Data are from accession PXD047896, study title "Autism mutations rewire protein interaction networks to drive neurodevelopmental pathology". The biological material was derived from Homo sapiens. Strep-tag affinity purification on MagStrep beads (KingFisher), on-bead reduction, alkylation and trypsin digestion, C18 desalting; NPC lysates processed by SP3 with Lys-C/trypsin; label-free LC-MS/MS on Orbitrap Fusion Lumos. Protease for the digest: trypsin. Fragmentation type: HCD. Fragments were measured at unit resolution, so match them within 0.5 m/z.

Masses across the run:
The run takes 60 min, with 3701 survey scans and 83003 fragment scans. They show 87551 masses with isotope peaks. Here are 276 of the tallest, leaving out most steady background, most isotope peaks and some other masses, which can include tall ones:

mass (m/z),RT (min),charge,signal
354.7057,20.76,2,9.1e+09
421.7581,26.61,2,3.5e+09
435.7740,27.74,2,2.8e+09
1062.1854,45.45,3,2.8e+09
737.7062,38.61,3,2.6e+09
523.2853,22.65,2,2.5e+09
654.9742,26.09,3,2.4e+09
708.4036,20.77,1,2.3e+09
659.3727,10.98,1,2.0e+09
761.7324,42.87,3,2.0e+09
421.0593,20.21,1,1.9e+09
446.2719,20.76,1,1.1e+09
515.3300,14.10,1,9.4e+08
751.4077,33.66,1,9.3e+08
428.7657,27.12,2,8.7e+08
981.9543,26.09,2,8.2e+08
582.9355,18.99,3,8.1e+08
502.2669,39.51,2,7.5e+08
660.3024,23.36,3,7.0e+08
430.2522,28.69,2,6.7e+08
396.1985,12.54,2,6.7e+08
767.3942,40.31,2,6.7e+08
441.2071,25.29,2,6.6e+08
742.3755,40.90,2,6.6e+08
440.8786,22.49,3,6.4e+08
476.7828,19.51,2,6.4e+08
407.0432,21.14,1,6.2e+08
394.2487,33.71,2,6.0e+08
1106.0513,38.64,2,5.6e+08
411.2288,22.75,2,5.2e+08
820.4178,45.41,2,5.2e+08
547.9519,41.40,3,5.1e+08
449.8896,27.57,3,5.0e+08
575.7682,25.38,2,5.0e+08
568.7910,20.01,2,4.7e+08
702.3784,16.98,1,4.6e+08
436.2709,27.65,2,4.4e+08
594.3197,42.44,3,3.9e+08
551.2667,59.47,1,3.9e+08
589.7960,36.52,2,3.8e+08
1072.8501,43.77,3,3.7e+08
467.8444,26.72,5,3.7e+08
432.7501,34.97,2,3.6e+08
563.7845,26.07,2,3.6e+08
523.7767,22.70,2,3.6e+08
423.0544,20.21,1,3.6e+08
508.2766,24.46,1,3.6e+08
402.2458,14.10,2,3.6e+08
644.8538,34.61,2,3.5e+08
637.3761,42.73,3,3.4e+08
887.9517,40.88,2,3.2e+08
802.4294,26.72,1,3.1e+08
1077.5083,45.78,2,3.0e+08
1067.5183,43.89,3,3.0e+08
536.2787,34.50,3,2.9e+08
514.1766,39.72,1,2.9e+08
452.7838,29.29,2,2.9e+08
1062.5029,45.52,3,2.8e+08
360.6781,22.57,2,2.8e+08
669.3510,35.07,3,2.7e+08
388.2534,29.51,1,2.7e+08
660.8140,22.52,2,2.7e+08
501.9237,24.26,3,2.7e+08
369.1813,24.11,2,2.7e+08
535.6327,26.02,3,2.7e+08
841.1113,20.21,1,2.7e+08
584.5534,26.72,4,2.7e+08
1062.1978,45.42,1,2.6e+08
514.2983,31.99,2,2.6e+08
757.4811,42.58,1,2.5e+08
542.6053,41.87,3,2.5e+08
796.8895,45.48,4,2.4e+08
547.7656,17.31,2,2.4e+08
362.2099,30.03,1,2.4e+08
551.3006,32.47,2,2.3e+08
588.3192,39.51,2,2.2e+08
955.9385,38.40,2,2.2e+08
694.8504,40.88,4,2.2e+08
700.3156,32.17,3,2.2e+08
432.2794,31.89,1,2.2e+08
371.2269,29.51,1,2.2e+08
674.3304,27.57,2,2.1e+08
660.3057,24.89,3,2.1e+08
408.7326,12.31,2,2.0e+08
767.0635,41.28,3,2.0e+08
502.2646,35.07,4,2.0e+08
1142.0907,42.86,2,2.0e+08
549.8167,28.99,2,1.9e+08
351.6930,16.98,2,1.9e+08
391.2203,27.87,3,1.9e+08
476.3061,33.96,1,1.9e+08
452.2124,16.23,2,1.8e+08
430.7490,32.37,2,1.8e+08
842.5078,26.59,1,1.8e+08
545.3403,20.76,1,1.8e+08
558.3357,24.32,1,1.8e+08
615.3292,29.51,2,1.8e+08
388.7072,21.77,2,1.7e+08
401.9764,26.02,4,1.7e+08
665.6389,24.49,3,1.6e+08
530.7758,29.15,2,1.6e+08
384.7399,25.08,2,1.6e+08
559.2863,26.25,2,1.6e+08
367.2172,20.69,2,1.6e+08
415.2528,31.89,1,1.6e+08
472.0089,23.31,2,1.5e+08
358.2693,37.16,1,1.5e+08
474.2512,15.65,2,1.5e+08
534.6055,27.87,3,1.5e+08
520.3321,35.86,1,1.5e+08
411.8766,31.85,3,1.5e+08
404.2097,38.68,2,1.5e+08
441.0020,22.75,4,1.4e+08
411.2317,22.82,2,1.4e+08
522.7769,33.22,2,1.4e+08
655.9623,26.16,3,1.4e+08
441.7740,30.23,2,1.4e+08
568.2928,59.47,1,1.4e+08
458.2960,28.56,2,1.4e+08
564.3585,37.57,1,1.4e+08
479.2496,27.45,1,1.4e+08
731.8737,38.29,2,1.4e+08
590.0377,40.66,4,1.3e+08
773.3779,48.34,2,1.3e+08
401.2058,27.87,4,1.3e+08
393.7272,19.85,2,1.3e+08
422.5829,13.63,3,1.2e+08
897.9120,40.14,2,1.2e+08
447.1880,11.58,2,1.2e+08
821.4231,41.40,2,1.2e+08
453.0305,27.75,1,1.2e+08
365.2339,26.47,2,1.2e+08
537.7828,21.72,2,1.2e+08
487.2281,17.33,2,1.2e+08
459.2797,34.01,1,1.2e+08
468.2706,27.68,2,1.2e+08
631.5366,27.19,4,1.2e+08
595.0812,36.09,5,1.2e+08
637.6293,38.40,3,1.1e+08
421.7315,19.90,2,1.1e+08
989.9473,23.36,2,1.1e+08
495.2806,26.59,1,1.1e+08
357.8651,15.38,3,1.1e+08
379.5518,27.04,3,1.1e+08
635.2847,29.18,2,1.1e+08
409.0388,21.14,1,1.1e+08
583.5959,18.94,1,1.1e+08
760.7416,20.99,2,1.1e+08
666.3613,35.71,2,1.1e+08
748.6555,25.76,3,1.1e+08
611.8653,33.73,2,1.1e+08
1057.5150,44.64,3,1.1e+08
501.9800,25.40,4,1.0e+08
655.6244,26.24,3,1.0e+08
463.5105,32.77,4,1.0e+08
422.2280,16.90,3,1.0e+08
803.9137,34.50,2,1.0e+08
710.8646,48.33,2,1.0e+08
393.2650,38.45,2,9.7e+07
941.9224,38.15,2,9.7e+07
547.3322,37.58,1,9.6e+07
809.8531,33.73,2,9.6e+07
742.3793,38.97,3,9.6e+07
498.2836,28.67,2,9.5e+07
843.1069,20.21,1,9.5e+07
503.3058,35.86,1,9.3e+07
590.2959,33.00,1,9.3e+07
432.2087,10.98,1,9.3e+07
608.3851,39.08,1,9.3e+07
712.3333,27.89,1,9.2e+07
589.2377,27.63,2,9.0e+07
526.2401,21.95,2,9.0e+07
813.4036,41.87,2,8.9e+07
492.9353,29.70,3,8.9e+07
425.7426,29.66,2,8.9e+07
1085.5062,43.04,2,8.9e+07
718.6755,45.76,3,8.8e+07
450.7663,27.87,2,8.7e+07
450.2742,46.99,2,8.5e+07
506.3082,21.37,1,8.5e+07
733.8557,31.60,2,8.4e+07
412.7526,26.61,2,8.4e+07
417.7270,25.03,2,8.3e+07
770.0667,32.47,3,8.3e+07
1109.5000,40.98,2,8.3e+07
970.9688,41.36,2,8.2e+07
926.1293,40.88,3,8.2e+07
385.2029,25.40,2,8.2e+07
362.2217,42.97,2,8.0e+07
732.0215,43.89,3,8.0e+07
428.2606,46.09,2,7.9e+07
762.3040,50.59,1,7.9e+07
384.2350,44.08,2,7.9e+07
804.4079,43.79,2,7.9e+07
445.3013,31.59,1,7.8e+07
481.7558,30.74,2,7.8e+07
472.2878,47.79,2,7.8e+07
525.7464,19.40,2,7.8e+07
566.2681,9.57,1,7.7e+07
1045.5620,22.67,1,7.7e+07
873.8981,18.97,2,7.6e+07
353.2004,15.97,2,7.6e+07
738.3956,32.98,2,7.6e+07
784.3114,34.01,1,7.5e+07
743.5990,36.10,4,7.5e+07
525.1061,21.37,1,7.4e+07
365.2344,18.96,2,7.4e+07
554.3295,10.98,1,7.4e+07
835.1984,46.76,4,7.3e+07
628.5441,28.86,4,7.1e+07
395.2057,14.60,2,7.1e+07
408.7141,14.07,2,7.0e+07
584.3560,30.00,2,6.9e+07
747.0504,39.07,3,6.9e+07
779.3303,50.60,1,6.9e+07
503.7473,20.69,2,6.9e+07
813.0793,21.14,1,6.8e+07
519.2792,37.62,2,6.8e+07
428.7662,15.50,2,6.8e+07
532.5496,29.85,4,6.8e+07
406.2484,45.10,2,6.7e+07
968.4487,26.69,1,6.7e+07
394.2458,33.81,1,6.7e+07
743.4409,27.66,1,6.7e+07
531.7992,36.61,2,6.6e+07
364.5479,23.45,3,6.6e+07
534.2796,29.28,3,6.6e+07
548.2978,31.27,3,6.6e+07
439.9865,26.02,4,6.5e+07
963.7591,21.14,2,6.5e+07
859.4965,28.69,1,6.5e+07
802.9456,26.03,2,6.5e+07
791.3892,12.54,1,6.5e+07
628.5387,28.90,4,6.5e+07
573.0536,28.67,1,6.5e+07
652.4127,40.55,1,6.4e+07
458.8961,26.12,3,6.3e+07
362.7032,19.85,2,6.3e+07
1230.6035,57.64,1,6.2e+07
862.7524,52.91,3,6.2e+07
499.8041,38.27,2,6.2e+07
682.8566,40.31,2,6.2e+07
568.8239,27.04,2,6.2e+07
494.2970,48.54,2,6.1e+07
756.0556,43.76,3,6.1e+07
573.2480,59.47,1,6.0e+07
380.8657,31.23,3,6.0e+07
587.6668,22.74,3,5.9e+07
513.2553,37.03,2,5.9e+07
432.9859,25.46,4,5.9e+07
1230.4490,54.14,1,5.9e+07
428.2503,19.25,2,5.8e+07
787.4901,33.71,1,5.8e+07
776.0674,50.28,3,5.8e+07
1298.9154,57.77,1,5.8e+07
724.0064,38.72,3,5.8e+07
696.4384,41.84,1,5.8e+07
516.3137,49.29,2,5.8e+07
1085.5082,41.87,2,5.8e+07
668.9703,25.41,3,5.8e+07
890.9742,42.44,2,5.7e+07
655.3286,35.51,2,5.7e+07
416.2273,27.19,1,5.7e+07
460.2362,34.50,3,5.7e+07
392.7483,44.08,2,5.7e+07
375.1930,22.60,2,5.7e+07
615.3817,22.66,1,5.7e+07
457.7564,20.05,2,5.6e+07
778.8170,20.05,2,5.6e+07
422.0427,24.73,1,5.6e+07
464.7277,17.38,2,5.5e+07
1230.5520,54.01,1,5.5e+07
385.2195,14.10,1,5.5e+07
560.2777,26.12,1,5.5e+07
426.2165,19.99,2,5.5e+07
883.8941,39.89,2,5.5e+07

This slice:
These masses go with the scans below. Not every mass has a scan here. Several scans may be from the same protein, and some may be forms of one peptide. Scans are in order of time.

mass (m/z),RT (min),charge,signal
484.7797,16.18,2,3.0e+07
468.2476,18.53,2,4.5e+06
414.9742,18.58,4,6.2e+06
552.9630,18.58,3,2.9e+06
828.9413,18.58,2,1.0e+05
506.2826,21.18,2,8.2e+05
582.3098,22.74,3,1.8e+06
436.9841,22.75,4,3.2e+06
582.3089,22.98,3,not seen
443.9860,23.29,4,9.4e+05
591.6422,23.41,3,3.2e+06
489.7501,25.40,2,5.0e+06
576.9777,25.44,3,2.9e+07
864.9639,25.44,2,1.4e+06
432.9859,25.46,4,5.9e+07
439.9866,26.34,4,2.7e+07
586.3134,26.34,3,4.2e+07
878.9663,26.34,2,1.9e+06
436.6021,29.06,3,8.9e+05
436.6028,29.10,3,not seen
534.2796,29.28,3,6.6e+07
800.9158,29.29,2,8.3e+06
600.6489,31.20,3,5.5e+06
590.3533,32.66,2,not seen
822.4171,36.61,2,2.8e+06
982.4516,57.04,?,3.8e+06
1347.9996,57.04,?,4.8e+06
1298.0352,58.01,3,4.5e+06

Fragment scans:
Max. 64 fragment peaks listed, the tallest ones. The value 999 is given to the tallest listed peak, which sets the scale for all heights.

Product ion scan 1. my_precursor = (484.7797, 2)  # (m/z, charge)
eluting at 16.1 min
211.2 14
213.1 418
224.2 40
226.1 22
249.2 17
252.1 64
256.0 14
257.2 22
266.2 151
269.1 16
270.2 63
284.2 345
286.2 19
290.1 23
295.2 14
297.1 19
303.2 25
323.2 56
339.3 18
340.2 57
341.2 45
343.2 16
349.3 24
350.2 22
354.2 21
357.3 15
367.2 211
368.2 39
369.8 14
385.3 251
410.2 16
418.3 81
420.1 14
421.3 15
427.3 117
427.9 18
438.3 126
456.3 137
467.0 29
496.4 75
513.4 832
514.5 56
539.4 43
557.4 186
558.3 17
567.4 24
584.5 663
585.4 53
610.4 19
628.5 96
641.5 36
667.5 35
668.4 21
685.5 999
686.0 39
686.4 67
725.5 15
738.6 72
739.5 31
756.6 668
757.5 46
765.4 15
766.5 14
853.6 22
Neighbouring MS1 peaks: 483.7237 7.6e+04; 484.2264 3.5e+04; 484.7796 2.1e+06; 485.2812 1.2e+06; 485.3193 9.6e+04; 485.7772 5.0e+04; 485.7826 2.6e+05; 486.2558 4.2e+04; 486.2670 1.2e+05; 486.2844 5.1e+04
Annotated peaks: 303.2 = y2 +RK, 513.4 = y4 +PL, 257.2 = y4^2+, 584.5 = y5 +A, 685.5 = y6 +T, 756.6 = y7 +A, 853.6 = y8 +P, 427.3 = y8^2+, 213.1 = b2 +DP, 284.2 = b3 +A, 385.3 = b4 +T, 456.3 = b5 +A, 496.4 = y4-NH3, 567.4 = y5-NH3, 667.5 = y6-H2O, 738.6 = y7-H2O, 418.3 = y8-H2O^2+, 266.2 = b3-H2O, 367.2 = b4-H2O, 438.3 = b5-H2O, 368.2 = b4-H2O iso1, 514.5 = y4 iso1, 585.4 = y5 iso1, 757.5 = y7 iso1
What it could be:
#1 DPATAPLRK | 0.99
From: Dual specificity tyrosine-phosphorylation-regulated kinase 1A (DYRK1A, Q13627)

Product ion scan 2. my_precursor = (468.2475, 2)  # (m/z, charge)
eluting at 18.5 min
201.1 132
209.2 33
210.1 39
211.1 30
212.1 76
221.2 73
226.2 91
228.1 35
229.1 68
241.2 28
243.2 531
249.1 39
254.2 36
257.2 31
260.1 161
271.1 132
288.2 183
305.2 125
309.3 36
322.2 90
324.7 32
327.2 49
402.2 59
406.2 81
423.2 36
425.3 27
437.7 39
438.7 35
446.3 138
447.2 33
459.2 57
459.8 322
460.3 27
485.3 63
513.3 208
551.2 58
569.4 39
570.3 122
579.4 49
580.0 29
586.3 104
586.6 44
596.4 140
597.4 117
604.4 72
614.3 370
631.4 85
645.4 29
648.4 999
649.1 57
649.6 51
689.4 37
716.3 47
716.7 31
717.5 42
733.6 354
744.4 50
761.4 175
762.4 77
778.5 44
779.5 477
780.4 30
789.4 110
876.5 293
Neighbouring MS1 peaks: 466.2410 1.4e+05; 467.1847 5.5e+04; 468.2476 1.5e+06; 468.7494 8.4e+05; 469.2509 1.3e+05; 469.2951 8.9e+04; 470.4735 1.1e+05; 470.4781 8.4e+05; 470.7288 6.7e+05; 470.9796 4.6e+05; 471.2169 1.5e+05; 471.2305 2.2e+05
Annotated peaks: 322.2 = y2 +FR, 423.2 = y3 +T, 551.2 = y4 +Q, 648.4 = y5 +P, 324.7 = y5^2+, 779.5 = y6 +M, 288.2 = b2 +RM, 513.3 = b4 +PQ, 614.3 = b5 +T, 761.4 = b6 +F, 305.2 = y2-NH3, 406.2 = y3-NH3, 631.4 = y5-NH3, 271.1 = b2-NH3, 596.4 = b5-H2O, 744.4 = b6-NH3, 260.1 = a2, 485.3 = a4, 780.4 = y6 iso1
What it could be:
#1 RMPQTFR | 0.99
From: Dual specificity tyrosine-phosphorylation-regulated kinase 1A (DYRK1A, Q13627)

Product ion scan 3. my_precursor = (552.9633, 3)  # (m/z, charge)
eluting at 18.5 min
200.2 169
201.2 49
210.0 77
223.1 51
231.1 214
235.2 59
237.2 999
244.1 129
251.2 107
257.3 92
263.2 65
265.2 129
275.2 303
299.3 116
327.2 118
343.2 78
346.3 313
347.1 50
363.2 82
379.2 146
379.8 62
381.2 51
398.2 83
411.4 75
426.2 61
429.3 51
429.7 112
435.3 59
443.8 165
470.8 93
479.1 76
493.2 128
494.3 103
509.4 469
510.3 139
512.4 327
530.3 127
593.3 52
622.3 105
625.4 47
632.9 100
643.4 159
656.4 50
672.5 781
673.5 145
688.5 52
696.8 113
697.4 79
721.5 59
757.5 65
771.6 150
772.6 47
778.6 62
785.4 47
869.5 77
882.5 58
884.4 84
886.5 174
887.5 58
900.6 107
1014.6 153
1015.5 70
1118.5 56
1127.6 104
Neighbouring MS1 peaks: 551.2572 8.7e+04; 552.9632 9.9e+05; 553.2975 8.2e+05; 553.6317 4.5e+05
Annotated peaks: 275.2 = y2 +KK, 346.3 = y3 +A, 509.4 = y4 +Y, 672.5 = y5 +Y, 771.6 = y6 +V, 900.6 = y7 +E, 1014.6 = y8 +N, 1127.6 = y9 +I, 632.9 = y10^2+ +H, 696.8 = y11^2+ +K, 778.6 = y12^2+ +Y, 265.2 = b2 +TY, 530.3 = b4 +KH, 643.4 = b5 +I, 757.5 = b6 +N, 379.2 = b6^2+, 886.5 = b7 +E, 443.8 = b7^2+, 493.2 = b8^2+ +V, 656.4 = b10^2+ +YY, 257.3 = y2-H2O, 512.4 = b4-H2O, 625.4 = b5-H2O, 869.5 = b7-NH3, 237.2 = a2, 510.3 = y4 iso1, 673.5 = y5 iso1, 772.6 = y6 iso1, 887.5 = b7 iso1, 1015.5 = y8 iso1
What it could be:
#1 TYKHINEVYYAKK | 0.99
From: Dual specificity tyrosine-phosphorylation-regulated kinase 1A (DYRK1A, Q13627) (or a close relative)

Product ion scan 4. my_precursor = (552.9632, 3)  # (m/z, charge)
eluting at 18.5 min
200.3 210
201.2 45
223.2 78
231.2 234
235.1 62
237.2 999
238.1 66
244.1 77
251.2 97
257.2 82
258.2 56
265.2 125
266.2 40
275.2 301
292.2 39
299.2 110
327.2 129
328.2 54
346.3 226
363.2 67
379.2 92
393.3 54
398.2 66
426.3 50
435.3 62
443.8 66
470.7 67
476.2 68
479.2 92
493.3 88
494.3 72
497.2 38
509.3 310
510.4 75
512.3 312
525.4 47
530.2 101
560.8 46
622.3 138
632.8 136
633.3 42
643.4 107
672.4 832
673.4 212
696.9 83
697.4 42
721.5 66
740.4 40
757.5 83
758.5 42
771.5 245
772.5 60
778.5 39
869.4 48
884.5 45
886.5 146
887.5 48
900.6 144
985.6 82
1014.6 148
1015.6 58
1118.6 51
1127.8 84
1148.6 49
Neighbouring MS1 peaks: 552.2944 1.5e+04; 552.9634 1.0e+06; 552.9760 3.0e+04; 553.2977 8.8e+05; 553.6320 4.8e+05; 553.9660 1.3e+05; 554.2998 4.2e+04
The same precursor as scan 3 and at about the same time. Shared peaks include scan 3's y5, y6, y7, y8, y9, y10^2+, y11^2+ and y12^2+.
Annotated peaks: 275.2 = y2 +KK, 346.3 = y3 +A, 509.3 = y4 +Y, 672.4 = y5 +Y, 771.5 = y6 +V, 900.6 = y7 +E, 1014.6 = y8 +N, 1127.8 = y9 +I, 632.8 = y10^2+ +H, 696.9 = y11^2+ +K, 778.5 = y12^2+ +Y, 265.2 = b2 +TY, 393.3 = b3 +K, 530.2 = b4 +H, 643.4 = b5 +I, 757.5 = b6 +N, 379.2 = b6^2+, 886.5 = b7 +E, 443.8 = b7^2+, 985.6 = b8 +V, 493.3 = b8^2+, 1148.6 = b9 +Y, 257.2 = y2-H2O, 512.3 = b4-H2O, 869.4 = b7-NH3, 237.2 = a2, 510.4 = y4 iso1, 673.4 = y5 iso1, 758.5 = b6 iso1, 772.5 = y6 iso1, 887.5 = b7 iso1, 1015.6 = y8 iso1
What it could be:
#1 TYKHINEVYYAKK | 0.99
From: Dual specificity tyrosine-phosphorylation-regulated kinase 1A (DYRK1A, Q13627) (or a close relative)

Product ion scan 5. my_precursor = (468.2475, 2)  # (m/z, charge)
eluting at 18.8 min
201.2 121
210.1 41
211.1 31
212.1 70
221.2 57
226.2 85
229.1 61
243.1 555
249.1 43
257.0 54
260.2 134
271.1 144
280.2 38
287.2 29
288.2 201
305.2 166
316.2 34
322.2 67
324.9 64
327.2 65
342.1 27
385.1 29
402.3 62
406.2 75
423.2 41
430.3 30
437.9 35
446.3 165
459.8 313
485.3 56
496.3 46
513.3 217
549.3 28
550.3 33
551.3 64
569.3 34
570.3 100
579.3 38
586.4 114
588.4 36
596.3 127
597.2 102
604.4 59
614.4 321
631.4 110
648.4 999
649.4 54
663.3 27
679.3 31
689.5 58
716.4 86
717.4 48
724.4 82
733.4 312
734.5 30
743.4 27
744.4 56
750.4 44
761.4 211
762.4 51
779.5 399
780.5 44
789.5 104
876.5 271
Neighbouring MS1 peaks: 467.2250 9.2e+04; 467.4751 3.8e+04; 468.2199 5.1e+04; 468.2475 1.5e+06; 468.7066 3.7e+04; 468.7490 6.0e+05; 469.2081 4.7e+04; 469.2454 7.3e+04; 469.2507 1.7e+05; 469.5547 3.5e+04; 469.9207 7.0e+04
The same precursor as scan 2 and at about the same time. Shared peaks include that scan's b4, b5, b6, y2, y3, y4, y5 and y6.
Annotated peaks: 322.2 = y2 +FR, 423.2 = y3 +T, 551.3 = y4 +Q, 648.4 = y5 +P, 779.5 = y6 +M, 288.2 = b2 +RM, 385.1 = b3 +P, 513.3 = b4 +Q, 614.4 = b5 +T, 761.4 = b6 +F, 305.2 = y2-NH3, 406.2 = y3-NH3, 631.4 = y5-NH3, 271.1 = b2-NH3, 496.3 = b4-NH3, 596.3 = b5-H2O, 743.4 = b6-H2O, 744.4 = b6-NH3, 260.2 = a2, 485.3 = a4, 586.4 = a5, 733.4 = a6, 649.4 = y5 iso1, 780.5 = y6 iso1
What it could be:
#1 RMPQTFR | 0.99
From: Dual specificity tyrosine-phosphorylation-regulated kinase 1A (DYRK1A, Q13627)

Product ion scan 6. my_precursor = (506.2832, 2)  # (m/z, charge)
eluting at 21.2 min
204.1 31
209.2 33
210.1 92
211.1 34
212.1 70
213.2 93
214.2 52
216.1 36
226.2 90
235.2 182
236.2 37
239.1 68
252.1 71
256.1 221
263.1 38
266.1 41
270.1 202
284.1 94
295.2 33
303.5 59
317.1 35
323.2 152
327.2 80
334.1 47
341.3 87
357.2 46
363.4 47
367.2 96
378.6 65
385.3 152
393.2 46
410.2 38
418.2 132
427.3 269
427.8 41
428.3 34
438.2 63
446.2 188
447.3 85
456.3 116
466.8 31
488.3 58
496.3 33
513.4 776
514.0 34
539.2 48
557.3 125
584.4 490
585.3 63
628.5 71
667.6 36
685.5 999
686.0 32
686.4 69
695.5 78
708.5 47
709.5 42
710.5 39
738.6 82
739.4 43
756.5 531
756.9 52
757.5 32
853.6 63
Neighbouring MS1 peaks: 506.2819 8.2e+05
Compared with scan 1, this peptide measures about 43.01 Da heavier. Shared peaks include that scan's y4, y5, y6, y7, y8 and y8^2+. Moved by the same mass: scan 1's b2 to 256.1, b3 to 327.2, b4 to 428.3.
Annotated peaks: 513.4 = y4, 584.4 = y5 +A, 685.5 = y6 +T, 756.5 = y7 +A, 853.6 = y8 +P, 427.3 = y8^2+, 256.1 = b2 +[Carbamyl]-DP, 327.2 = b3 +A, 428.3 = b4 +T, 667.6 = y6-H2O, 738.6 = y7-H2O, 410.2 = b4-H2O, 585.3 = y5 iso1
What it could be:
#1 [Carbamyl]-DPATAPLRK | 0.70
From: Dual specificity tyrosine-phosphorylation-regulated kinase 1A (DYRK1A, Q13627), if the peptide is right

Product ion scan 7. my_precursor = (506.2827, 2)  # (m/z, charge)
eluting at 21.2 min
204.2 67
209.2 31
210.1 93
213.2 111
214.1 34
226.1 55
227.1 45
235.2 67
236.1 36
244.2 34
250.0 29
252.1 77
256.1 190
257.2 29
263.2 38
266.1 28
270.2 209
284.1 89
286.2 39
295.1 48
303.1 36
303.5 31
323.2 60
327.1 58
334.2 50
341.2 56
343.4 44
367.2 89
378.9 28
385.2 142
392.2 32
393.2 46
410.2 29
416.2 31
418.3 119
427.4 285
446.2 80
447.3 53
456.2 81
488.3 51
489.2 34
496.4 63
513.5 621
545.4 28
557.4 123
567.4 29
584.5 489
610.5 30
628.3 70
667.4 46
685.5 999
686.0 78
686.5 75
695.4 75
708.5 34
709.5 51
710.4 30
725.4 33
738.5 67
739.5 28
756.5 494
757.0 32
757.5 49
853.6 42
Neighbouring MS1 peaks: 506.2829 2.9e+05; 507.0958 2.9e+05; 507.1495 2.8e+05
Against scan 1, this peptide measures about 43.01 Da heavier. The peaks in common include that scan's y4, y5, y6, y7, y8 and y8^2+. Shifted by that mass: that scan's b2 to 256.1.
Annotated peaks: 513.5 = y4, 584.5 = y5 +A, 685.5 = y6 +T, 756.5 = y7 +A, 853.6 = y8 +P, 427.4 = y8^2+, 256.1 = b2 +[Carbamyl]-DP, 709.5 = b7, 496.4 = y4-NH3, 567.4 = y5-NH3, 738.5 = y7-H2O, 418.3 = y8-H2O^2+, 410.2 = b4-H2O, 710.4 = b7 iso1
What it could be:
#1 [Carbamyl]-DPATAPLRK | 0.80
From: Dual specificity tyrosine-phosphorylation-regulated kinase 1A (DYRK1A, Q13627), if the peptide is right

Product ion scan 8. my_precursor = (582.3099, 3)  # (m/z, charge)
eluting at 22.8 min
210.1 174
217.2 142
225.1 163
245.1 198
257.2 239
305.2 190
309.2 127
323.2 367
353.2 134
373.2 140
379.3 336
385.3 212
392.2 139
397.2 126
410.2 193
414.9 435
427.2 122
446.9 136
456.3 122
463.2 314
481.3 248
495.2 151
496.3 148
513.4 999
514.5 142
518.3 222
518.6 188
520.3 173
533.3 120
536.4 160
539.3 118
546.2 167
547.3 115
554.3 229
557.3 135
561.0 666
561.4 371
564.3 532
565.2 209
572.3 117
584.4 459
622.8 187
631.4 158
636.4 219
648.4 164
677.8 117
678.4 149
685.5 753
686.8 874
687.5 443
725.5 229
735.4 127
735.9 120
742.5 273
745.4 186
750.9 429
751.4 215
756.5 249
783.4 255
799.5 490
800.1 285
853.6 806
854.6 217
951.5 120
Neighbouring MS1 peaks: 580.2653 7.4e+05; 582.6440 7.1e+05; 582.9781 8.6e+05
Against scan 1, this peptide measures about 776.36 Da heavier. Recurring here: scan 1's y4, y4^2+, y5, y6, y7, y8 and y8^2+.
Annotated peaks: 513.4 = y4, 257.2 = y4^2+, 584.4 = y5 +A, 685.5 = y6 +T, 756.5 = y7 +A, 853.6 = y8 +P, 427.2 = y8^2+, 636.4 = y11^2+ +FRD, 686.8 = y12^2+ +T, 750.9 = y13^2+ +Q, 799.5 = y14^2+ +P, 245.1 = b2 +M[Oxidation]P, 373.2 = b3 +Q, 446.9 = b7^2+, 572.3 = b10-H2O^2+, 217.2 = a2, 514.5 = y4 iso1, 854.6 = y8 iso1
What it could be:
#1 M[Oxidation]PQTFRDPATAPLRK | 0.99
From: Dual specificity tyrosine-phosphorylation-regulated kinase 1A (DYRK1A, Q13627)

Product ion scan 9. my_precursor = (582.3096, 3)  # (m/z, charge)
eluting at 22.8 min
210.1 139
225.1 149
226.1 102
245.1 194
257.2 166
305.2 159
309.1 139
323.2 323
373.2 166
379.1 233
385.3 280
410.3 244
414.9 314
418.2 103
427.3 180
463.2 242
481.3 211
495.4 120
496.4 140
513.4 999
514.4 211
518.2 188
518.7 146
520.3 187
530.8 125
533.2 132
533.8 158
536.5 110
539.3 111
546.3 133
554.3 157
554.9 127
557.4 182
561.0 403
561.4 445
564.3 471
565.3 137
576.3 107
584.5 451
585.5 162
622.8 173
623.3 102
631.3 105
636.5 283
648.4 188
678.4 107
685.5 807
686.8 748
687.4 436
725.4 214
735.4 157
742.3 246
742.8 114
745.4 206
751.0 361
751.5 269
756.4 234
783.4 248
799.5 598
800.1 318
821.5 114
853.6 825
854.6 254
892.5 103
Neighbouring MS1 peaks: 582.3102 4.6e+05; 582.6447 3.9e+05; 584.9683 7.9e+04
The same precursor as scan 8 and at about the same time. The peaks in common include scan 8's y5, y6, y8, y8^2+, y11^2+, y12^2+, y13^2+ and y14^2+.
Annotated peaks: 513.4 = y4, 584.5 = y5 +A, 685.5 = y6 +T, 379.1 = y7^2+ +A, 853.6 = y8 +P, 427.3 = y8^2+, 636.5 = y11^2+ +FRD, 686.8 = y12^2+ +T, 751.0 = y13^2+ +Q, 799.5 = y14^2+ +P, 245.1 = b2 +M[Oxidation]P, 373.2 = b3 +Q, 892.5 = b7, 530.8 = b9^2+ +PA, 496.4 = y4-NH3, 495.4 = b8^2+ or y4-H2O, 514.4 = y4 iso1, 585.5 = y5 iso1, 854.6 = y8 iso1
What it could be:
#1 M[Oxidation]PQTFRDPATAPLRK | 0.99
From: Dual specificity tyrosine-phosphorylation-regulated kinase 1A (DYRK1A, Q13627)

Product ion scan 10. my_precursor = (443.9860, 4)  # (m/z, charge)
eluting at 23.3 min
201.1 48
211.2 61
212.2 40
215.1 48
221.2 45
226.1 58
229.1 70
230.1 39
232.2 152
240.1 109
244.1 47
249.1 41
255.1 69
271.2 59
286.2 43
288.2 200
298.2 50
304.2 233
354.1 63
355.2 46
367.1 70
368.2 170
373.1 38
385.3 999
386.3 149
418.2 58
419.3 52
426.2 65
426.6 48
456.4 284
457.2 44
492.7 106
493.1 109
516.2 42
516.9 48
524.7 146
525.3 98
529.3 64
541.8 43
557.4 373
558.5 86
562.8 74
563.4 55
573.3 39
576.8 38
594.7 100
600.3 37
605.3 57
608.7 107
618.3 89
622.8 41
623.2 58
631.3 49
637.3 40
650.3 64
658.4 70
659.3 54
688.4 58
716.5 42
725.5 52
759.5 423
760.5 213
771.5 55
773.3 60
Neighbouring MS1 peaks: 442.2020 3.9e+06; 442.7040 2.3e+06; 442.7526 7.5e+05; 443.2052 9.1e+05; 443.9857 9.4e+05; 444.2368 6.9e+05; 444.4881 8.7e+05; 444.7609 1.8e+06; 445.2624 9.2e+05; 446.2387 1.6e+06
Annotated peaks: 288.2 = y2 +LR, 385.3 = y3 +P, 456.4 = y4 +A, 557.4 = y5 +T, 725.5 = y7 +PA, 304.2 = b2 +RM[Oxidation], 529.3 = b4 +PQ, 524.7 = b8^2+, 573.3 = b9^2+ +P, 608.7 = b10^2+ +A, 286.2 = b2-H2O, 759.5 = b6-H2O, 386.3 = y3 iso1, 558.5 = y5 iso1, 760.5 = b6-H2O iso1
What it could be:
#1 RM[Oxidation]PQTFRDPATAPLR | 0.99
From: Dual specificity tyrosine-phosphorylation-regulated kinase 1A (DYRK1A, Q13627)

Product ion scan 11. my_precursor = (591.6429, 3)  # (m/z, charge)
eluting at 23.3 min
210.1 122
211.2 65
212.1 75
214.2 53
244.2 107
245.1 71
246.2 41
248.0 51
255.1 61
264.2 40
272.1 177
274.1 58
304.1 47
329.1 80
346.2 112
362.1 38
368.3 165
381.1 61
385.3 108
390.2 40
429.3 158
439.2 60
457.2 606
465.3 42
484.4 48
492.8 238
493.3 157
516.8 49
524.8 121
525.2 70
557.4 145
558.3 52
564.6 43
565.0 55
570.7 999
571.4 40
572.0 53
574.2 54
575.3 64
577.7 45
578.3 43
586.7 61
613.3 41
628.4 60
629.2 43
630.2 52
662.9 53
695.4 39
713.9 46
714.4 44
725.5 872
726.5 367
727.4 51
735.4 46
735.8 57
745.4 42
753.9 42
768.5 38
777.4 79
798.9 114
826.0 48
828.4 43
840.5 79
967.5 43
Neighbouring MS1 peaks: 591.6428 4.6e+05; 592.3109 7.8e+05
Same neutral mass as scan 10, at another charge and at about the same time. The peaks in common include that scan's b2, b8^2+, y3, y5 and y7.
Annotated peaks: 385.3 = y3 +PLR, 557.4 = y5 +TA, 628.4 = y6 +A, 725.5 = y7 +P, 840.5 = y8 +D, 735.4 = y13^2+, 304.1 = b2 +RM[Oxidation], 777.4 = b6, 524.8 = b8^2+ +RD, 368.3 = y3-NH3, 613.3 = b5-NH3, 558.3 = y5 iso1, 726.5 = y7 iso1
What it could be:
#1 RM[Oxidation]PQTFRDPATAPLR | 0.95
From: Dual specificity tyrosine-phosphorylation-regulated kinase 1A (DYRK1A, Q13627)

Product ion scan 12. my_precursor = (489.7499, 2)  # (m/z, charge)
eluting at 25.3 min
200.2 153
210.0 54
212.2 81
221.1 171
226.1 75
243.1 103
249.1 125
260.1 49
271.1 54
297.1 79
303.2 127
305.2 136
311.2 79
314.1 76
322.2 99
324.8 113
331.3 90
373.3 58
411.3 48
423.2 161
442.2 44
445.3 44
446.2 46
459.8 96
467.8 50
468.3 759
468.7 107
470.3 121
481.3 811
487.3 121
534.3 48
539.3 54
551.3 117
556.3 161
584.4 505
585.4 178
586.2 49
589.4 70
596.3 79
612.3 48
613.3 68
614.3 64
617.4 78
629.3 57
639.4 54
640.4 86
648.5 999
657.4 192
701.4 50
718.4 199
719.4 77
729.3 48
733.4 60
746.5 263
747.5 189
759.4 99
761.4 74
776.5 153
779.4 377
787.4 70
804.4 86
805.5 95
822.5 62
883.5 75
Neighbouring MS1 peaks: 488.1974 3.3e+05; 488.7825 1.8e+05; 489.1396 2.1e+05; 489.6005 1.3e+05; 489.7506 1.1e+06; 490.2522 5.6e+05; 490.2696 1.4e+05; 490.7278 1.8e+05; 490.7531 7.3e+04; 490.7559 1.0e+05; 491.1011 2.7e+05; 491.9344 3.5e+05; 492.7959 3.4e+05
Compared with scan 2, the neutral mass is about 43.00 Da heavier. The peaks in common include scan 2's y2, y3, y4, y5, y5^2+ and y6. Shifted by that mass: scan 2's b2 to 331.3, b4 to 556.3, b5 to 657.4, b6 to 804.4.
Annotated peaks: 322.2 = y2 +FR, 423.2 = y3 +T, 551.3 = y4 +Q, 648.5 = y5 +P, 324.8 = y5^2+, 779.4 = y6 +M, 200.2 = b1 +[Carbamyl]-R, 331.3 = b2 +M, 556.3 = b4 +PQ, 657.4 = b5 +T, 804.4 = b6 +F, 305.2 = y2-NH3, 534.3 = y4-NH3, 761.4 = y6-H2O, 314.1 = b2-NH3, 411.3 = b3-NH3, 539.3 = b4-NH3, 639.4 = b5-H2O, 640.4 = b5-NH3, 787.4 = b6-NH3, 303.2 = a2, 629.3 = a5, 776.5 = a6
What it could be:
#1 [Carbamyl]-RMPQTFR | 0.90
From: Dual specificity tyrosine-phosphorylation-regulated kinase 1A (DYRK1A, Q13627)

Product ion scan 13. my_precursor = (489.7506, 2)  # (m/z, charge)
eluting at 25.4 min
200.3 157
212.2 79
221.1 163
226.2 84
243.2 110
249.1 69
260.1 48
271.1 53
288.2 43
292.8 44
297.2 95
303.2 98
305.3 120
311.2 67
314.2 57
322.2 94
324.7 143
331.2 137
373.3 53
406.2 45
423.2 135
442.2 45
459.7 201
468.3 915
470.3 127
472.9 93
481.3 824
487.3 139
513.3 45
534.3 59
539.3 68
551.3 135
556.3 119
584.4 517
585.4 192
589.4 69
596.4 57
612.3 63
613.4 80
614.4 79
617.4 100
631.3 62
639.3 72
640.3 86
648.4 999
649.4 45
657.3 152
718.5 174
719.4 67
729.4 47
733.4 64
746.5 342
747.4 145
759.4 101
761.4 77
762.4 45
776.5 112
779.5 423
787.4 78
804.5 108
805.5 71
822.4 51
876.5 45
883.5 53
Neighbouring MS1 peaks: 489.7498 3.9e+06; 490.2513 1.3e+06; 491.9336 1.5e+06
The same precursor as scan 12 and at about the same time. Shared peaks include scan 12's b5, b6, y2, y3, y4, y5, y5^2+ and y6.
Annotated peaks: 322.2 = y2 +FR, 423.2 = y3 +T, 551.3 = y4 +Q, 648.4 = y5 +P, 324.7 = y5^2+, 779.5 = y6 +M, 200.3 = b1 +[Carbamyl]-R, 331.2 = b2 +M, 556.3 = b4 +PQ, 657.3 = b5 +T, 804.5 = b6 +F, 305.3 = y2-NH3, 406.2 = y3-NH3, 534.3 = y4-NH3, 631.3 = y5-NH3, 761.4 = y6-H2O, 314.2 = b2-NH3, 539.3 = b4-NH3, 639.3 = b5-H2O, 640.3 = b5-NH3, 787.4 = b6-NH3, 303.2 = a2, 776.5 = a6, 649.4 = y5 iso1, 805.5 = b6 iso1
What it could be:
#1 [Carbamyl]-RMPQTFR | 0.90
From: Dual specificity tyrosine-phosphorylation-regulated kinase 1A (DYRK1A, Q13627)

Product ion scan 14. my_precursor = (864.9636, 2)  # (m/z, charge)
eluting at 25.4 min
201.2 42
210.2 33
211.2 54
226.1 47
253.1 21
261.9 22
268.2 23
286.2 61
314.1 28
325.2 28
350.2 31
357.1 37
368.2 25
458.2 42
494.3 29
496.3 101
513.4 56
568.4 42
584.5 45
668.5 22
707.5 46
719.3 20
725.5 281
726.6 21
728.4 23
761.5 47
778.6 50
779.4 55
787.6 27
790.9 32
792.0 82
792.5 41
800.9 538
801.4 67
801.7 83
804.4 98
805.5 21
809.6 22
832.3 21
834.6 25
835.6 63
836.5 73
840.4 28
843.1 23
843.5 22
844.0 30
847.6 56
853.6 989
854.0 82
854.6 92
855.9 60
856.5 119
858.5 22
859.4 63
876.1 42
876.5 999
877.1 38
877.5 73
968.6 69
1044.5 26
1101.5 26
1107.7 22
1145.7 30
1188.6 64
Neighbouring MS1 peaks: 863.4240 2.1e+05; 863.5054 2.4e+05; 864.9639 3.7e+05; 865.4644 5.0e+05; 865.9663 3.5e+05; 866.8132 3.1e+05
Relative to scan 9, the neutral mass is about 15.99 Da lighter. Shared peaks include scan 9's y4, y5 and y8. Shifted by that mass: scan 9's b3 to 357.1, b7 to 876.5.
Annotated peaks: 513.4 = y4, 584.5 = y5 +A, 853.6 = y8 +PAT, 968.6 = y9 +D, 357.1 = b3 +MPQ, 458.2 = b4 +T, 761.5 = b6 +FR, 876.5 = b7 +D, 1044.5 = b9 +PA, 1145.7 = b10 +T, 792.0 = b14^2+, 286.2 = y2-NH3, 496.3 = y4-NH3, 668.5 = y6-NH3, 835.6 = y8-H2O, 836.5 = y8-NH3, 1107.7 = y10-NH3, 211.2 = b2-H2O, 858.5 = b7-H2O, 859.4 = b7-NH3, 201.2 = a2
What it could be:
#1 MPQTFRDPATAPLRK | 0.99
From: Dual specificity tyrosine-phosphorylation-regulated kinase 1A (DYRK1A, Q13627)

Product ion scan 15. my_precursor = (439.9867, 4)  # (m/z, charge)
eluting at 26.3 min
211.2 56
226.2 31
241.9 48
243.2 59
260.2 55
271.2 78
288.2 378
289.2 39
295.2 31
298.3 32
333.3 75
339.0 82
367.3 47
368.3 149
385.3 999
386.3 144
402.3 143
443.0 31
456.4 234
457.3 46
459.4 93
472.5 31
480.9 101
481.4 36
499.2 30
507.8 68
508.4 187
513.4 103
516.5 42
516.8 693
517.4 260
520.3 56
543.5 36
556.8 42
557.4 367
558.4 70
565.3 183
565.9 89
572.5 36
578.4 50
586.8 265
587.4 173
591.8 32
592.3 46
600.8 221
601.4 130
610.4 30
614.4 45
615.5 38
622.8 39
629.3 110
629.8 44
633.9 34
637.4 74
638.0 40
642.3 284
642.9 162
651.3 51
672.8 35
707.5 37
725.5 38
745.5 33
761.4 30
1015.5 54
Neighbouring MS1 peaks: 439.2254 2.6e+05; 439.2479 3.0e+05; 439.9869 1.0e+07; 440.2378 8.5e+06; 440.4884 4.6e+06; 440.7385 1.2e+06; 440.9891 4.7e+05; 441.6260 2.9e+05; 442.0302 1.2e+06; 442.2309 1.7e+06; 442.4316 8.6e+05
Against scan 11, the neutral mass is about 15.99 Da lighter. Shared peaks include scan 11's y5 and y7. Shifted by that mass, divided by the ion's charge: that scan's b6 to 761.4, b8^2+ to 516.8.
Annotated peaks: 456.4 = y4, 557.4 = y5 +T, 725.5 = y7 +PA, 572.5 = y10^2+ +FRD, 622.8 = y11^2+ +T, 513.4 = b4, 761.4 = b6 +TF, 459.4 = b7^2+ +R, 516.8 = b8^2+ +D, 565.3 = b9^2+ +P, 600.8 = b10^2+ +A, 651.3 = b11^2+ +T, 610.4 = y6-H2O, 707.5 = y7-H2O, 1015.5 = b8-NH3, 642.3 = b11-H2O^2+, 260.2 = a2, 288.2 = y2 or b2, 368.3 = y3-NH3 or b3-NH3, 385.3 = y3 or b3, 457.3 = y4 iso1, 558.4 = y5 iso1
What it could be:
#1 RMPQTFRDPATAPLR | 0.99
From: Dual specificity tyrosine-phosphorylation-regulated kinase 1A (DYRK1A, Q13627)

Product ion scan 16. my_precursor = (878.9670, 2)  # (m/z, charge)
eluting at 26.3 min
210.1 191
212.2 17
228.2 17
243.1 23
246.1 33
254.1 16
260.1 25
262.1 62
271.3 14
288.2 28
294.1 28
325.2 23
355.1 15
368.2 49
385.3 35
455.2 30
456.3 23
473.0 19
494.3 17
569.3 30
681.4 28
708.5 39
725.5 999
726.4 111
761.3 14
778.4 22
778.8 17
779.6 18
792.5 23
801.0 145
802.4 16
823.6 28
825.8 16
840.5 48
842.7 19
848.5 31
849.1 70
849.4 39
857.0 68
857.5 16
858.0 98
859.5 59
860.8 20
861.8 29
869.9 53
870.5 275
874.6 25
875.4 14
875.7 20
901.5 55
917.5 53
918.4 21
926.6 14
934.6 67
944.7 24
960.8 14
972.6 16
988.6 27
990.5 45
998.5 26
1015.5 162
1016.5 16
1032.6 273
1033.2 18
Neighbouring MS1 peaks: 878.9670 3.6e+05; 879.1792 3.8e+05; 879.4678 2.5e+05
Annotated peaks: 725.5 = y7, 840.5 = y8 +D, 801.0 = y14^2+, 917.5 = b7, 1032.6 = b8 +D, 708.5 = y7-NH3, 823.6 = y8-NH3, 368.2 = b3-NH3, 1015.5 = b8-NH3, 260.1 = a2, 726.4 = y7 iso1, 918.4 = b7 iso1, 1016.5 = b8-NH3 iso1
What it could be:
#1 RMPQTFRDPATAPLR | 0.99
From: Dual specificity tyrosine-phosphorylation-regulated kinase 1A (DYRK1A, Q13627)

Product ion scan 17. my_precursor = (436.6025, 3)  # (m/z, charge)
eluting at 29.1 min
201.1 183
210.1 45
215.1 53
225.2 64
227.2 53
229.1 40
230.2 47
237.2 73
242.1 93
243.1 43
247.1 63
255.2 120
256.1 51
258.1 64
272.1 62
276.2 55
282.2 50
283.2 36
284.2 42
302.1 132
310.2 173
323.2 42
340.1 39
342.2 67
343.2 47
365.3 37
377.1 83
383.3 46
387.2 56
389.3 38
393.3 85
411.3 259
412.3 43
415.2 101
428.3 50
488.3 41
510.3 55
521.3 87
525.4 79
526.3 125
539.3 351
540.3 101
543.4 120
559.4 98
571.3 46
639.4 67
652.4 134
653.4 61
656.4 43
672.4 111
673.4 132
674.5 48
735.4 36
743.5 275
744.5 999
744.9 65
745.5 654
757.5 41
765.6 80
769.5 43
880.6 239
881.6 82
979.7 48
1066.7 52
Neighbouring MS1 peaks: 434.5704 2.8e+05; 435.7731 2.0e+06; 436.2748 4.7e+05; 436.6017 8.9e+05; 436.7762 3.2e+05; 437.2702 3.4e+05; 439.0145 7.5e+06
Annotated peaks: 310.2 = y2 +YK, 411.3 = y3 +T, 539.3 = y4 +K, 652.4 = y5 +I, 765.6 = y6 +L, 383.3 = y6^2+, 880.6 = y7 +D, 979.7 = y8 +V, 1066.7 = y9 +S, 242.1 = b2 +KL, 428.3 = b4 +SV, 543.4 = b5 +D, 656.4 = b6 +L, 769.5 = b7 +I, 393.3 = y3-H2O, 521.3 = y4-H2O, 225.2 = b2-NH3, 526.3 = b5-NH3, 639.4 = b6-NH3, 412.3 = y3 iso1, 540.3 = y4 iso1, 653.4 = y5 iso1, 881.6 = y7 iso1
What it could be:
#1 KLSVDLIKTYK | 0.99
From: Dual specificity tyrosine-phosphorylation-regulated kinase 1A (DYRK1A, Q13627) (or a close relative)

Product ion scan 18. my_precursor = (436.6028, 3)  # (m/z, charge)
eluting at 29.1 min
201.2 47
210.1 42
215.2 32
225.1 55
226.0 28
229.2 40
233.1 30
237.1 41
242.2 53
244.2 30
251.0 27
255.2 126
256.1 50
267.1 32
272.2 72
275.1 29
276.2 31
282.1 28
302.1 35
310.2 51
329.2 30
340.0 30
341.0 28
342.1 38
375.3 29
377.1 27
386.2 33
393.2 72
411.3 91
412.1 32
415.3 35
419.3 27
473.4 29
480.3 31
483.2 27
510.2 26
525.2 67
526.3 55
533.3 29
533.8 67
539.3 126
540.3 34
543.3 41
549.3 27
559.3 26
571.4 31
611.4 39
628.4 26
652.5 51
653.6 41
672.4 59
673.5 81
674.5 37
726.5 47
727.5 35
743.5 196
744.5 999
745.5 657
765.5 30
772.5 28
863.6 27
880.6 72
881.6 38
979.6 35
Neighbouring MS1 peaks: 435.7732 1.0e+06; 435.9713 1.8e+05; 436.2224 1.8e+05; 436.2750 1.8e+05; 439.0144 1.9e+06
Same precursor as scan 17 and at about the same time. The peaks in common include scan 17's b2, b5, y2, y3, y4, y6, y7 and y8.
Annotated peaks: 310.2 = y2 +YK, 411.3 = y3 +T, 539.3 = y4 +K, 765.5 = y6 +LI, 880.6 = y7 +D, 979.6 = y8 +V, 533.8 = y9^2+ +S, 242.2 = b2 +KL, 543.3 = b5 +SVD, 272.2 = b5^2+, 393.2 = y3-H2O, 412.1 = y3 iso1, 540.3 = y4 iso1, 881.6 = y7 iso1
What it could be:
#1 KLSVDLIKTYK | 0.99
From: Dual specificity tyrosine-phosphorylation-regulated kinase 1A (DYRK1A, Q13627) (or a close relative)

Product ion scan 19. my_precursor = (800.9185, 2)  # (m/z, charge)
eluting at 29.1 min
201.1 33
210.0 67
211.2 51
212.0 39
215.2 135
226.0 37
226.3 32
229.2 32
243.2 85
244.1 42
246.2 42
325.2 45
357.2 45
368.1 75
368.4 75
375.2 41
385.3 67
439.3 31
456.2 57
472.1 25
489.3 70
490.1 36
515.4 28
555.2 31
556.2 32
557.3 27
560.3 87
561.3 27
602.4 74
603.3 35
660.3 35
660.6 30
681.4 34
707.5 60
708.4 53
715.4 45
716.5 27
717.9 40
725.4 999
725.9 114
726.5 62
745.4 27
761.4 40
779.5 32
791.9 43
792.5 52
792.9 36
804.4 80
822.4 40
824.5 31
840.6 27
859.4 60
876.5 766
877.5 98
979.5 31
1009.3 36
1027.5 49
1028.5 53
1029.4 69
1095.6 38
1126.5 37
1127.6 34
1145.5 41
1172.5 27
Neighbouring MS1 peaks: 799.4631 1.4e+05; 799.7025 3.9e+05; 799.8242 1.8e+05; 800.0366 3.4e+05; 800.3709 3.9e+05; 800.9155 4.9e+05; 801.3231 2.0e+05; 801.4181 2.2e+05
Against scan 14, this peptide measures about 128.09 Da lighter. Recurring here: that scan's b3, b6, b7 and b10. Moved by the same mass: scan 14's y4 to 385.3 (y3 here), y5 to 456.2 (y4 here), y8 to 725.4 (y7 here), y9 to 840.6 (y8 here).
Annotated peaks: 385.3 = y3 +PLR, 456.2 = y4 +A, 725.4 = y7 +PAT, 840.6 = y8 +D, 229.2 = b2 +MP, 357.2 = b3 +Q, 761.4 = b6 +TFR, 876.5 = b7 +D, 1145.5 = b10 +PAT, 368.1 = y3-NH3, 439.3 = y4-NH3, 707.5 = y7-H2O, 822.4 = y8-H2O, 979.5 = y9-NH3, 859.4 = b7-NH3, 1027.5 = b9-NH3, 201.1 = a2, 877.5 = b7 iso1
What it could be:
#1 MPQTFRDPATAPLR | 0.99
From: Dual specificity tyrosine-phosphorylation-regulated kinase 1A (DYRK1A, Q13627)

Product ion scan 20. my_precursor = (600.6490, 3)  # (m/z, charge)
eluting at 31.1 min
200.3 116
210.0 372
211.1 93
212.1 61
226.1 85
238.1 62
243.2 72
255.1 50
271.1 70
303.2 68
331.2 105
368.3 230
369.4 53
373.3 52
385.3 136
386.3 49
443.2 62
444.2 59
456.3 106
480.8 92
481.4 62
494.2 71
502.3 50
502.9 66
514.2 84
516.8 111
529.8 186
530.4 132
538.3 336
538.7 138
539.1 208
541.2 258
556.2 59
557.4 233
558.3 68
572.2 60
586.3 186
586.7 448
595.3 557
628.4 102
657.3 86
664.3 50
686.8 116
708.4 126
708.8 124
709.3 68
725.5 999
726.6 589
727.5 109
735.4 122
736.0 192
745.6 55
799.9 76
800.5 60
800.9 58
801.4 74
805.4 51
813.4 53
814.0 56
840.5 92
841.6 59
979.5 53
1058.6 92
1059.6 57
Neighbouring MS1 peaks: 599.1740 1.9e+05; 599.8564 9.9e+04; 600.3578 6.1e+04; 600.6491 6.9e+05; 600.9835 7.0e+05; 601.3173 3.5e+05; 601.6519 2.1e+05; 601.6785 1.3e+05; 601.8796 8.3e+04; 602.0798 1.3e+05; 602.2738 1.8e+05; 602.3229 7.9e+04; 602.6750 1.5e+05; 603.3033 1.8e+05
Relative to scan 15, this peptide measures about 43.01 Da heavier. Recurring here: that scan's y4, y5 and y7. Moved by the same mass, divided by the ion's charge: that scan's b4 to 556.2, b7^2+ to 480.8, b8^2+ to 538.7, b9^2+ to 586.7.
Annotated peaks: 385.3 = y3 +PLR, 456.3 = y4 +A, 557.4 = y5 +T, 628.4 = y6 +A, 725.5 = y7 +P, 840.5 = y8 +D, 686.8 = y12^2+, 735.4 = y13^2+ +P, 200.3 = b1 +[Carbamyl]-R, 331.2 = b2 +M, 556.2 = b4 +PQ, 657.3 = b5 +T, 480.8 = b7^2+ +FR, 538.7 = b8^2+ +D, 586.7 = b9^2+ +P, 708.4 = b12^2+ +ATA, 813.4 = b14^2+ +PL, 368.3 = y3-NH3, 1058.6 = b8-NH3, 303.2 = a2, 369.4 = y3-NH3 iso1, 386.3 = y3 iso1, 558.3 = y5 iso1, 726.6 = y7 iso1, 841.6 = y8 iso1, 1059.6 = b8-NH3 iso1
What it could be:
#1 [Carbamyl]-RMPQTFRDPATAPLR | 0.85
From: Dual specificity tyrosine-phosphorylation-regulated kinase 1A (DYRK1A, Q13627)

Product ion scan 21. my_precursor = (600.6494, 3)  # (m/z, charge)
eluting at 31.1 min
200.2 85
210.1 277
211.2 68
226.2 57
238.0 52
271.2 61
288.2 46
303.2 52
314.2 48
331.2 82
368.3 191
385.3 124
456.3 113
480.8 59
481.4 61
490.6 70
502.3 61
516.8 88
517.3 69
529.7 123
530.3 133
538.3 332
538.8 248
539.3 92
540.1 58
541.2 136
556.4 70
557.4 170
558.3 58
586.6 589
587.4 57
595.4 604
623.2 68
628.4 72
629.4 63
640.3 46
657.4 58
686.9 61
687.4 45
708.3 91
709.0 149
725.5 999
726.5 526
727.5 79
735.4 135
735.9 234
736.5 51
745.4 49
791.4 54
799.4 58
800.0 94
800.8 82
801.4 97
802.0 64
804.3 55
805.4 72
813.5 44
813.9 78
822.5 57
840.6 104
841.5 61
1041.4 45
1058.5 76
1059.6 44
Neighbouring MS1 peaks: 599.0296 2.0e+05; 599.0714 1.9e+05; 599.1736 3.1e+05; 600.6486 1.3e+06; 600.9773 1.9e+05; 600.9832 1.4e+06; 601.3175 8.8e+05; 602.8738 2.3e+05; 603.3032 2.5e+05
Same precursor as scan 20 and at about the same time. Shared peaks include scan 20's y3, y4, y5, y6, y7, y8, y12^2+ and y13^2+.
Annotated peaks: 288.2 = y2 +LR, 385.3 = y3 +P, 456.3 = y4 +A, 557.4 = y5 +T, 628.4 = y6 +A, 725.5 = y7 +P, 840.6 = y8 +D, 686.9 = y12^2+, 735.4 = y13^2+ +P, 801.4 = y14^2+ +M, 200.2 = b1 +[Carbamyl]-R, 331.2 = b2 +M, 556.4 = b4 +PQ, 657.4 = b5 +T, 804.3 = b6 +F, 480.8 = b7^2+ +R, 586.6 = b9^2+ +DP, 708.3 = b12^2+ +ATA, 813.5 = b14^2+ +PL, 271.2 = y2-NH3, 368.3 = y3-NH3, 822.5 = y8-H2O, 314.2 = b2-NH3, 640.3 = b5-NH3, 303.2 = a2, 538.3 = b8^2+ or b4-H2O, 558.3 = y5 iso1, 726.5 = y7 iso1, 841.5 = y8 iso1
What it could be:
#1 [Carbamyl]-RMPQTFRDPATAPLR | 0.85
From: Dual specificity tyrosine-phosphorylation-regulated kinase 1A (DYRK1A, Q13627)

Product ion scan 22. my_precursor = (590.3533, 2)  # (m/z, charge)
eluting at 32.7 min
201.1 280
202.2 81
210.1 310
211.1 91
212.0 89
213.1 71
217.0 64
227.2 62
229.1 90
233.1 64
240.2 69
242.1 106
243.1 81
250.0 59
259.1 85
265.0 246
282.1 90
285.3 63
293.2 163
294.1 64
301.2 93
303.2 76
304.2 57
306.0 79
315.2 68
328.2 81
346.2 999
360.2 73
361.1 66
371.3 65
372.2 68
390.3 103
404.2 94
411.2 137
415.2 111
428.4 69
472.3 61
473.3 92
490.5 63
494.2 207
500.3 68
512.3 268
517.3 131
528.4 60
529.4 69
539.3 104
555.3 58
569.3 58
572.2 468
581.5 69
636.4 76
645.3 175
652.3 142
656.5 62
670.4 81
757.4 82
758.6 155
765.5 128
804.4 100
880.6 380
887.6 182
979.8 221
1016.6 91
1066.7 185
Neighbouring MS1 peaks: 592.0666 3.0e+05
Compared with scan 17, the neutral mass is about 128.09 Da lighter. Recurring here: that scan's y3, y4, y5, y6, y7 and y9. Shifted by that mass: that scan's b5 to 415.2 (b4 here), b6 to 528.4 (b5 here).
Annotated peaks: 411.2 = y3 +TYK, 539.3 = y4 +K, 652.3 = y5 +I, 765.5 = y6 +L, 880.6 = y7 +D, 490.5 = y8^2+ +V, 1066.7 = y9 +S, 201.1 = b2 +LS, 415.2 = b4 +VD, 528.4 = b5 +L, 517.3 = b9^2+, 293.2 = y2-NH3, 282.1 = b3-H2O, 1016.6 = b9-NH3, 500.3 = a5, 581.5 = parent-H2O^2+
What it could be:
#1 LSVDLIKTYK | 0.99
From: Dual specificity tyrosine-phosphorylation-regulated kinase 1A (DYRK1A, Q13627) (or a close relative)

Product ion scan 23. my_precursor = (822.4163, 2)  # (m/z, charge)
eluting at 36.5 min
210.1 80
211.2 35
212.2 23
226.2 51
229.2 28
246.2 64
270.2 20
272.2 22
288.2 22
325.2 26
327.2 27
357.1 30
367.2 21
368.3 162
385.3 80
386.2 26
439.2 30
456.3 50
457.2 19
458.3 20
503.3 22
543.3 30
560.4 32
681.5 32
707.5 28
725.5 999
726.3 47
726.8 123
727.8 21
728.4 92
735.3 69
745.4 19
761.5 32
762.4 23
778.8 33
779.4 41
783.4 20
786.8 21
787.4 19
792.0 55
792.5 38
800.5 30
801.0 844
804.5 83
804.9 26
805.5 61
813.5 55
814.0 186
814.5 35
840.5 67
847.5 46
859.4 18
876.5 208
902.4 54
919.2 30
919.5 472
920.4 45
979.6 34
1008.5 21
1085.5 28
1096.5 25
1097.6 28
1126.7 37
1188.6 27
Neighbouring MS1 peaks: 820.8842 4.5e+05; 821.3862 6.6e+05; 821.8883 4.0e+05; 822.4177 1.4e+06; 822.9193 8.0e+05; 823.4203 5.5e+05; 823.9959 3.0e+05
Annotated peaks: none made
What it could be: no reliable match

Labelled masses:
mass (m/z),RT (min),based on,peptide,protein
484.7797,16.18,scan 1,DPATAPLRK,DYRK1A
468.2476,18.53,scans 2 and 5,RMPQTFR,DYRK1A
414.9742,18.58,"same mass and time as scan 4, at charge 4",TYKHINEVYYAKK,DYRK1A (or a close relative)
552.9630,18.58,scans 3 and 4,TYKHINEVYYAKK,DYRK1A (or a close relative)
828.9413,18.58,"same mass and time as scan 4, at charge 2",TYKHINEVYYAKK,DYRK1A (or a close relative)
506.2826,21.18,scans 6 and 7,[Carbamyl]-DPATAPLRK (uncertain),"DYRK1A, if the peptide is right"
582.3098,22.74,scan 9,M[Oxidation]PQTFRDPATAPLRK,DYRK1A
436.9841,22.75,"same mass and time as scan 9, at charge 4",M[Oxidation]PQTFRDPATAPLRK,DYRK1A
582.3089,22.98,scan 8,M[Oxidation]PQTFRDPATAPLRK,DYRK1A
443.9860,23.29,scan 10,RM[Oxidation]PQTFRDPATAPLR,DYRK1A
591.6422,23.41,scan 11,RM[Oxidation]PQTFRDPATAPLR,DYRK1A
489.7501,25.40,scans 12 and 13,[Carbamyl]-RMPQTFR,DYRK1A
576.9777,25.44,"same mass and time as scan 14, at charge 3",MPQTFRDPATAPLRK,DYRK1A
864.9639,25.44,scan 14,MPQTFRDPATAPLRK,DYRK1A
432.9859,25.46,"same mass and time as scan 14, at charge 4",MPQTFRDPATAPLRK,DYRK1A
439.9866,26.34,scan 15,RMPQTFRDPATAPLR,DYRK1A
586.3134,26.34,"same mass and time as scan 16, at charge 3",RMPQTFRDPATAPLR,DYRK1A
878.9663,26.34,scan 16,RMPQTFRDPATAPLR,DYRK1A
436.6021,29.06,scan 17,KLSVDLIKTYK,DYRK1A (or a close relative)
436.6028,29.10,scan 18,KLSVDLIKTYK,DYRK1A (or a close relative)
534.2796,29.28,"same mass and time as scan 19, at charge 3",MPQTFRDPATAPLR,DYRK1A
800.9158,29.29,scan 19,MPQTFRDPATAPLR,DYRK1A
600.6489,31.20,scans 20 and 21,[Carbamyl]-RMPQTFRDPATAPLR,DYRK1A
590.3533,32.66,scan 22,LSVDLIKTYK,DYRK1A (or a close relative)
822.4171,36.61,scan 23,unassigned,-
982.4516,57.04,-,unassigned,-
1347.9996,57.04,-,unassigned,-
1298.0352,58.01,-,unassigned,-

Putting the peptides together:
- Scans 1, 2, 3, 4, 5, 8, 9, 10, 11, 12, 13, 14, 15, 16, 17, 18, 19, 20, 21 and 22: 8 peptides of Dual specificity tyrosine-phosphorylation-regulated kinase 1A (DYRK1A, Q13627). These scans cover residues 80-115 of its 763 residues. 3 of the peptides could also come from a close relative. Scans 6 and 7 may belong here too.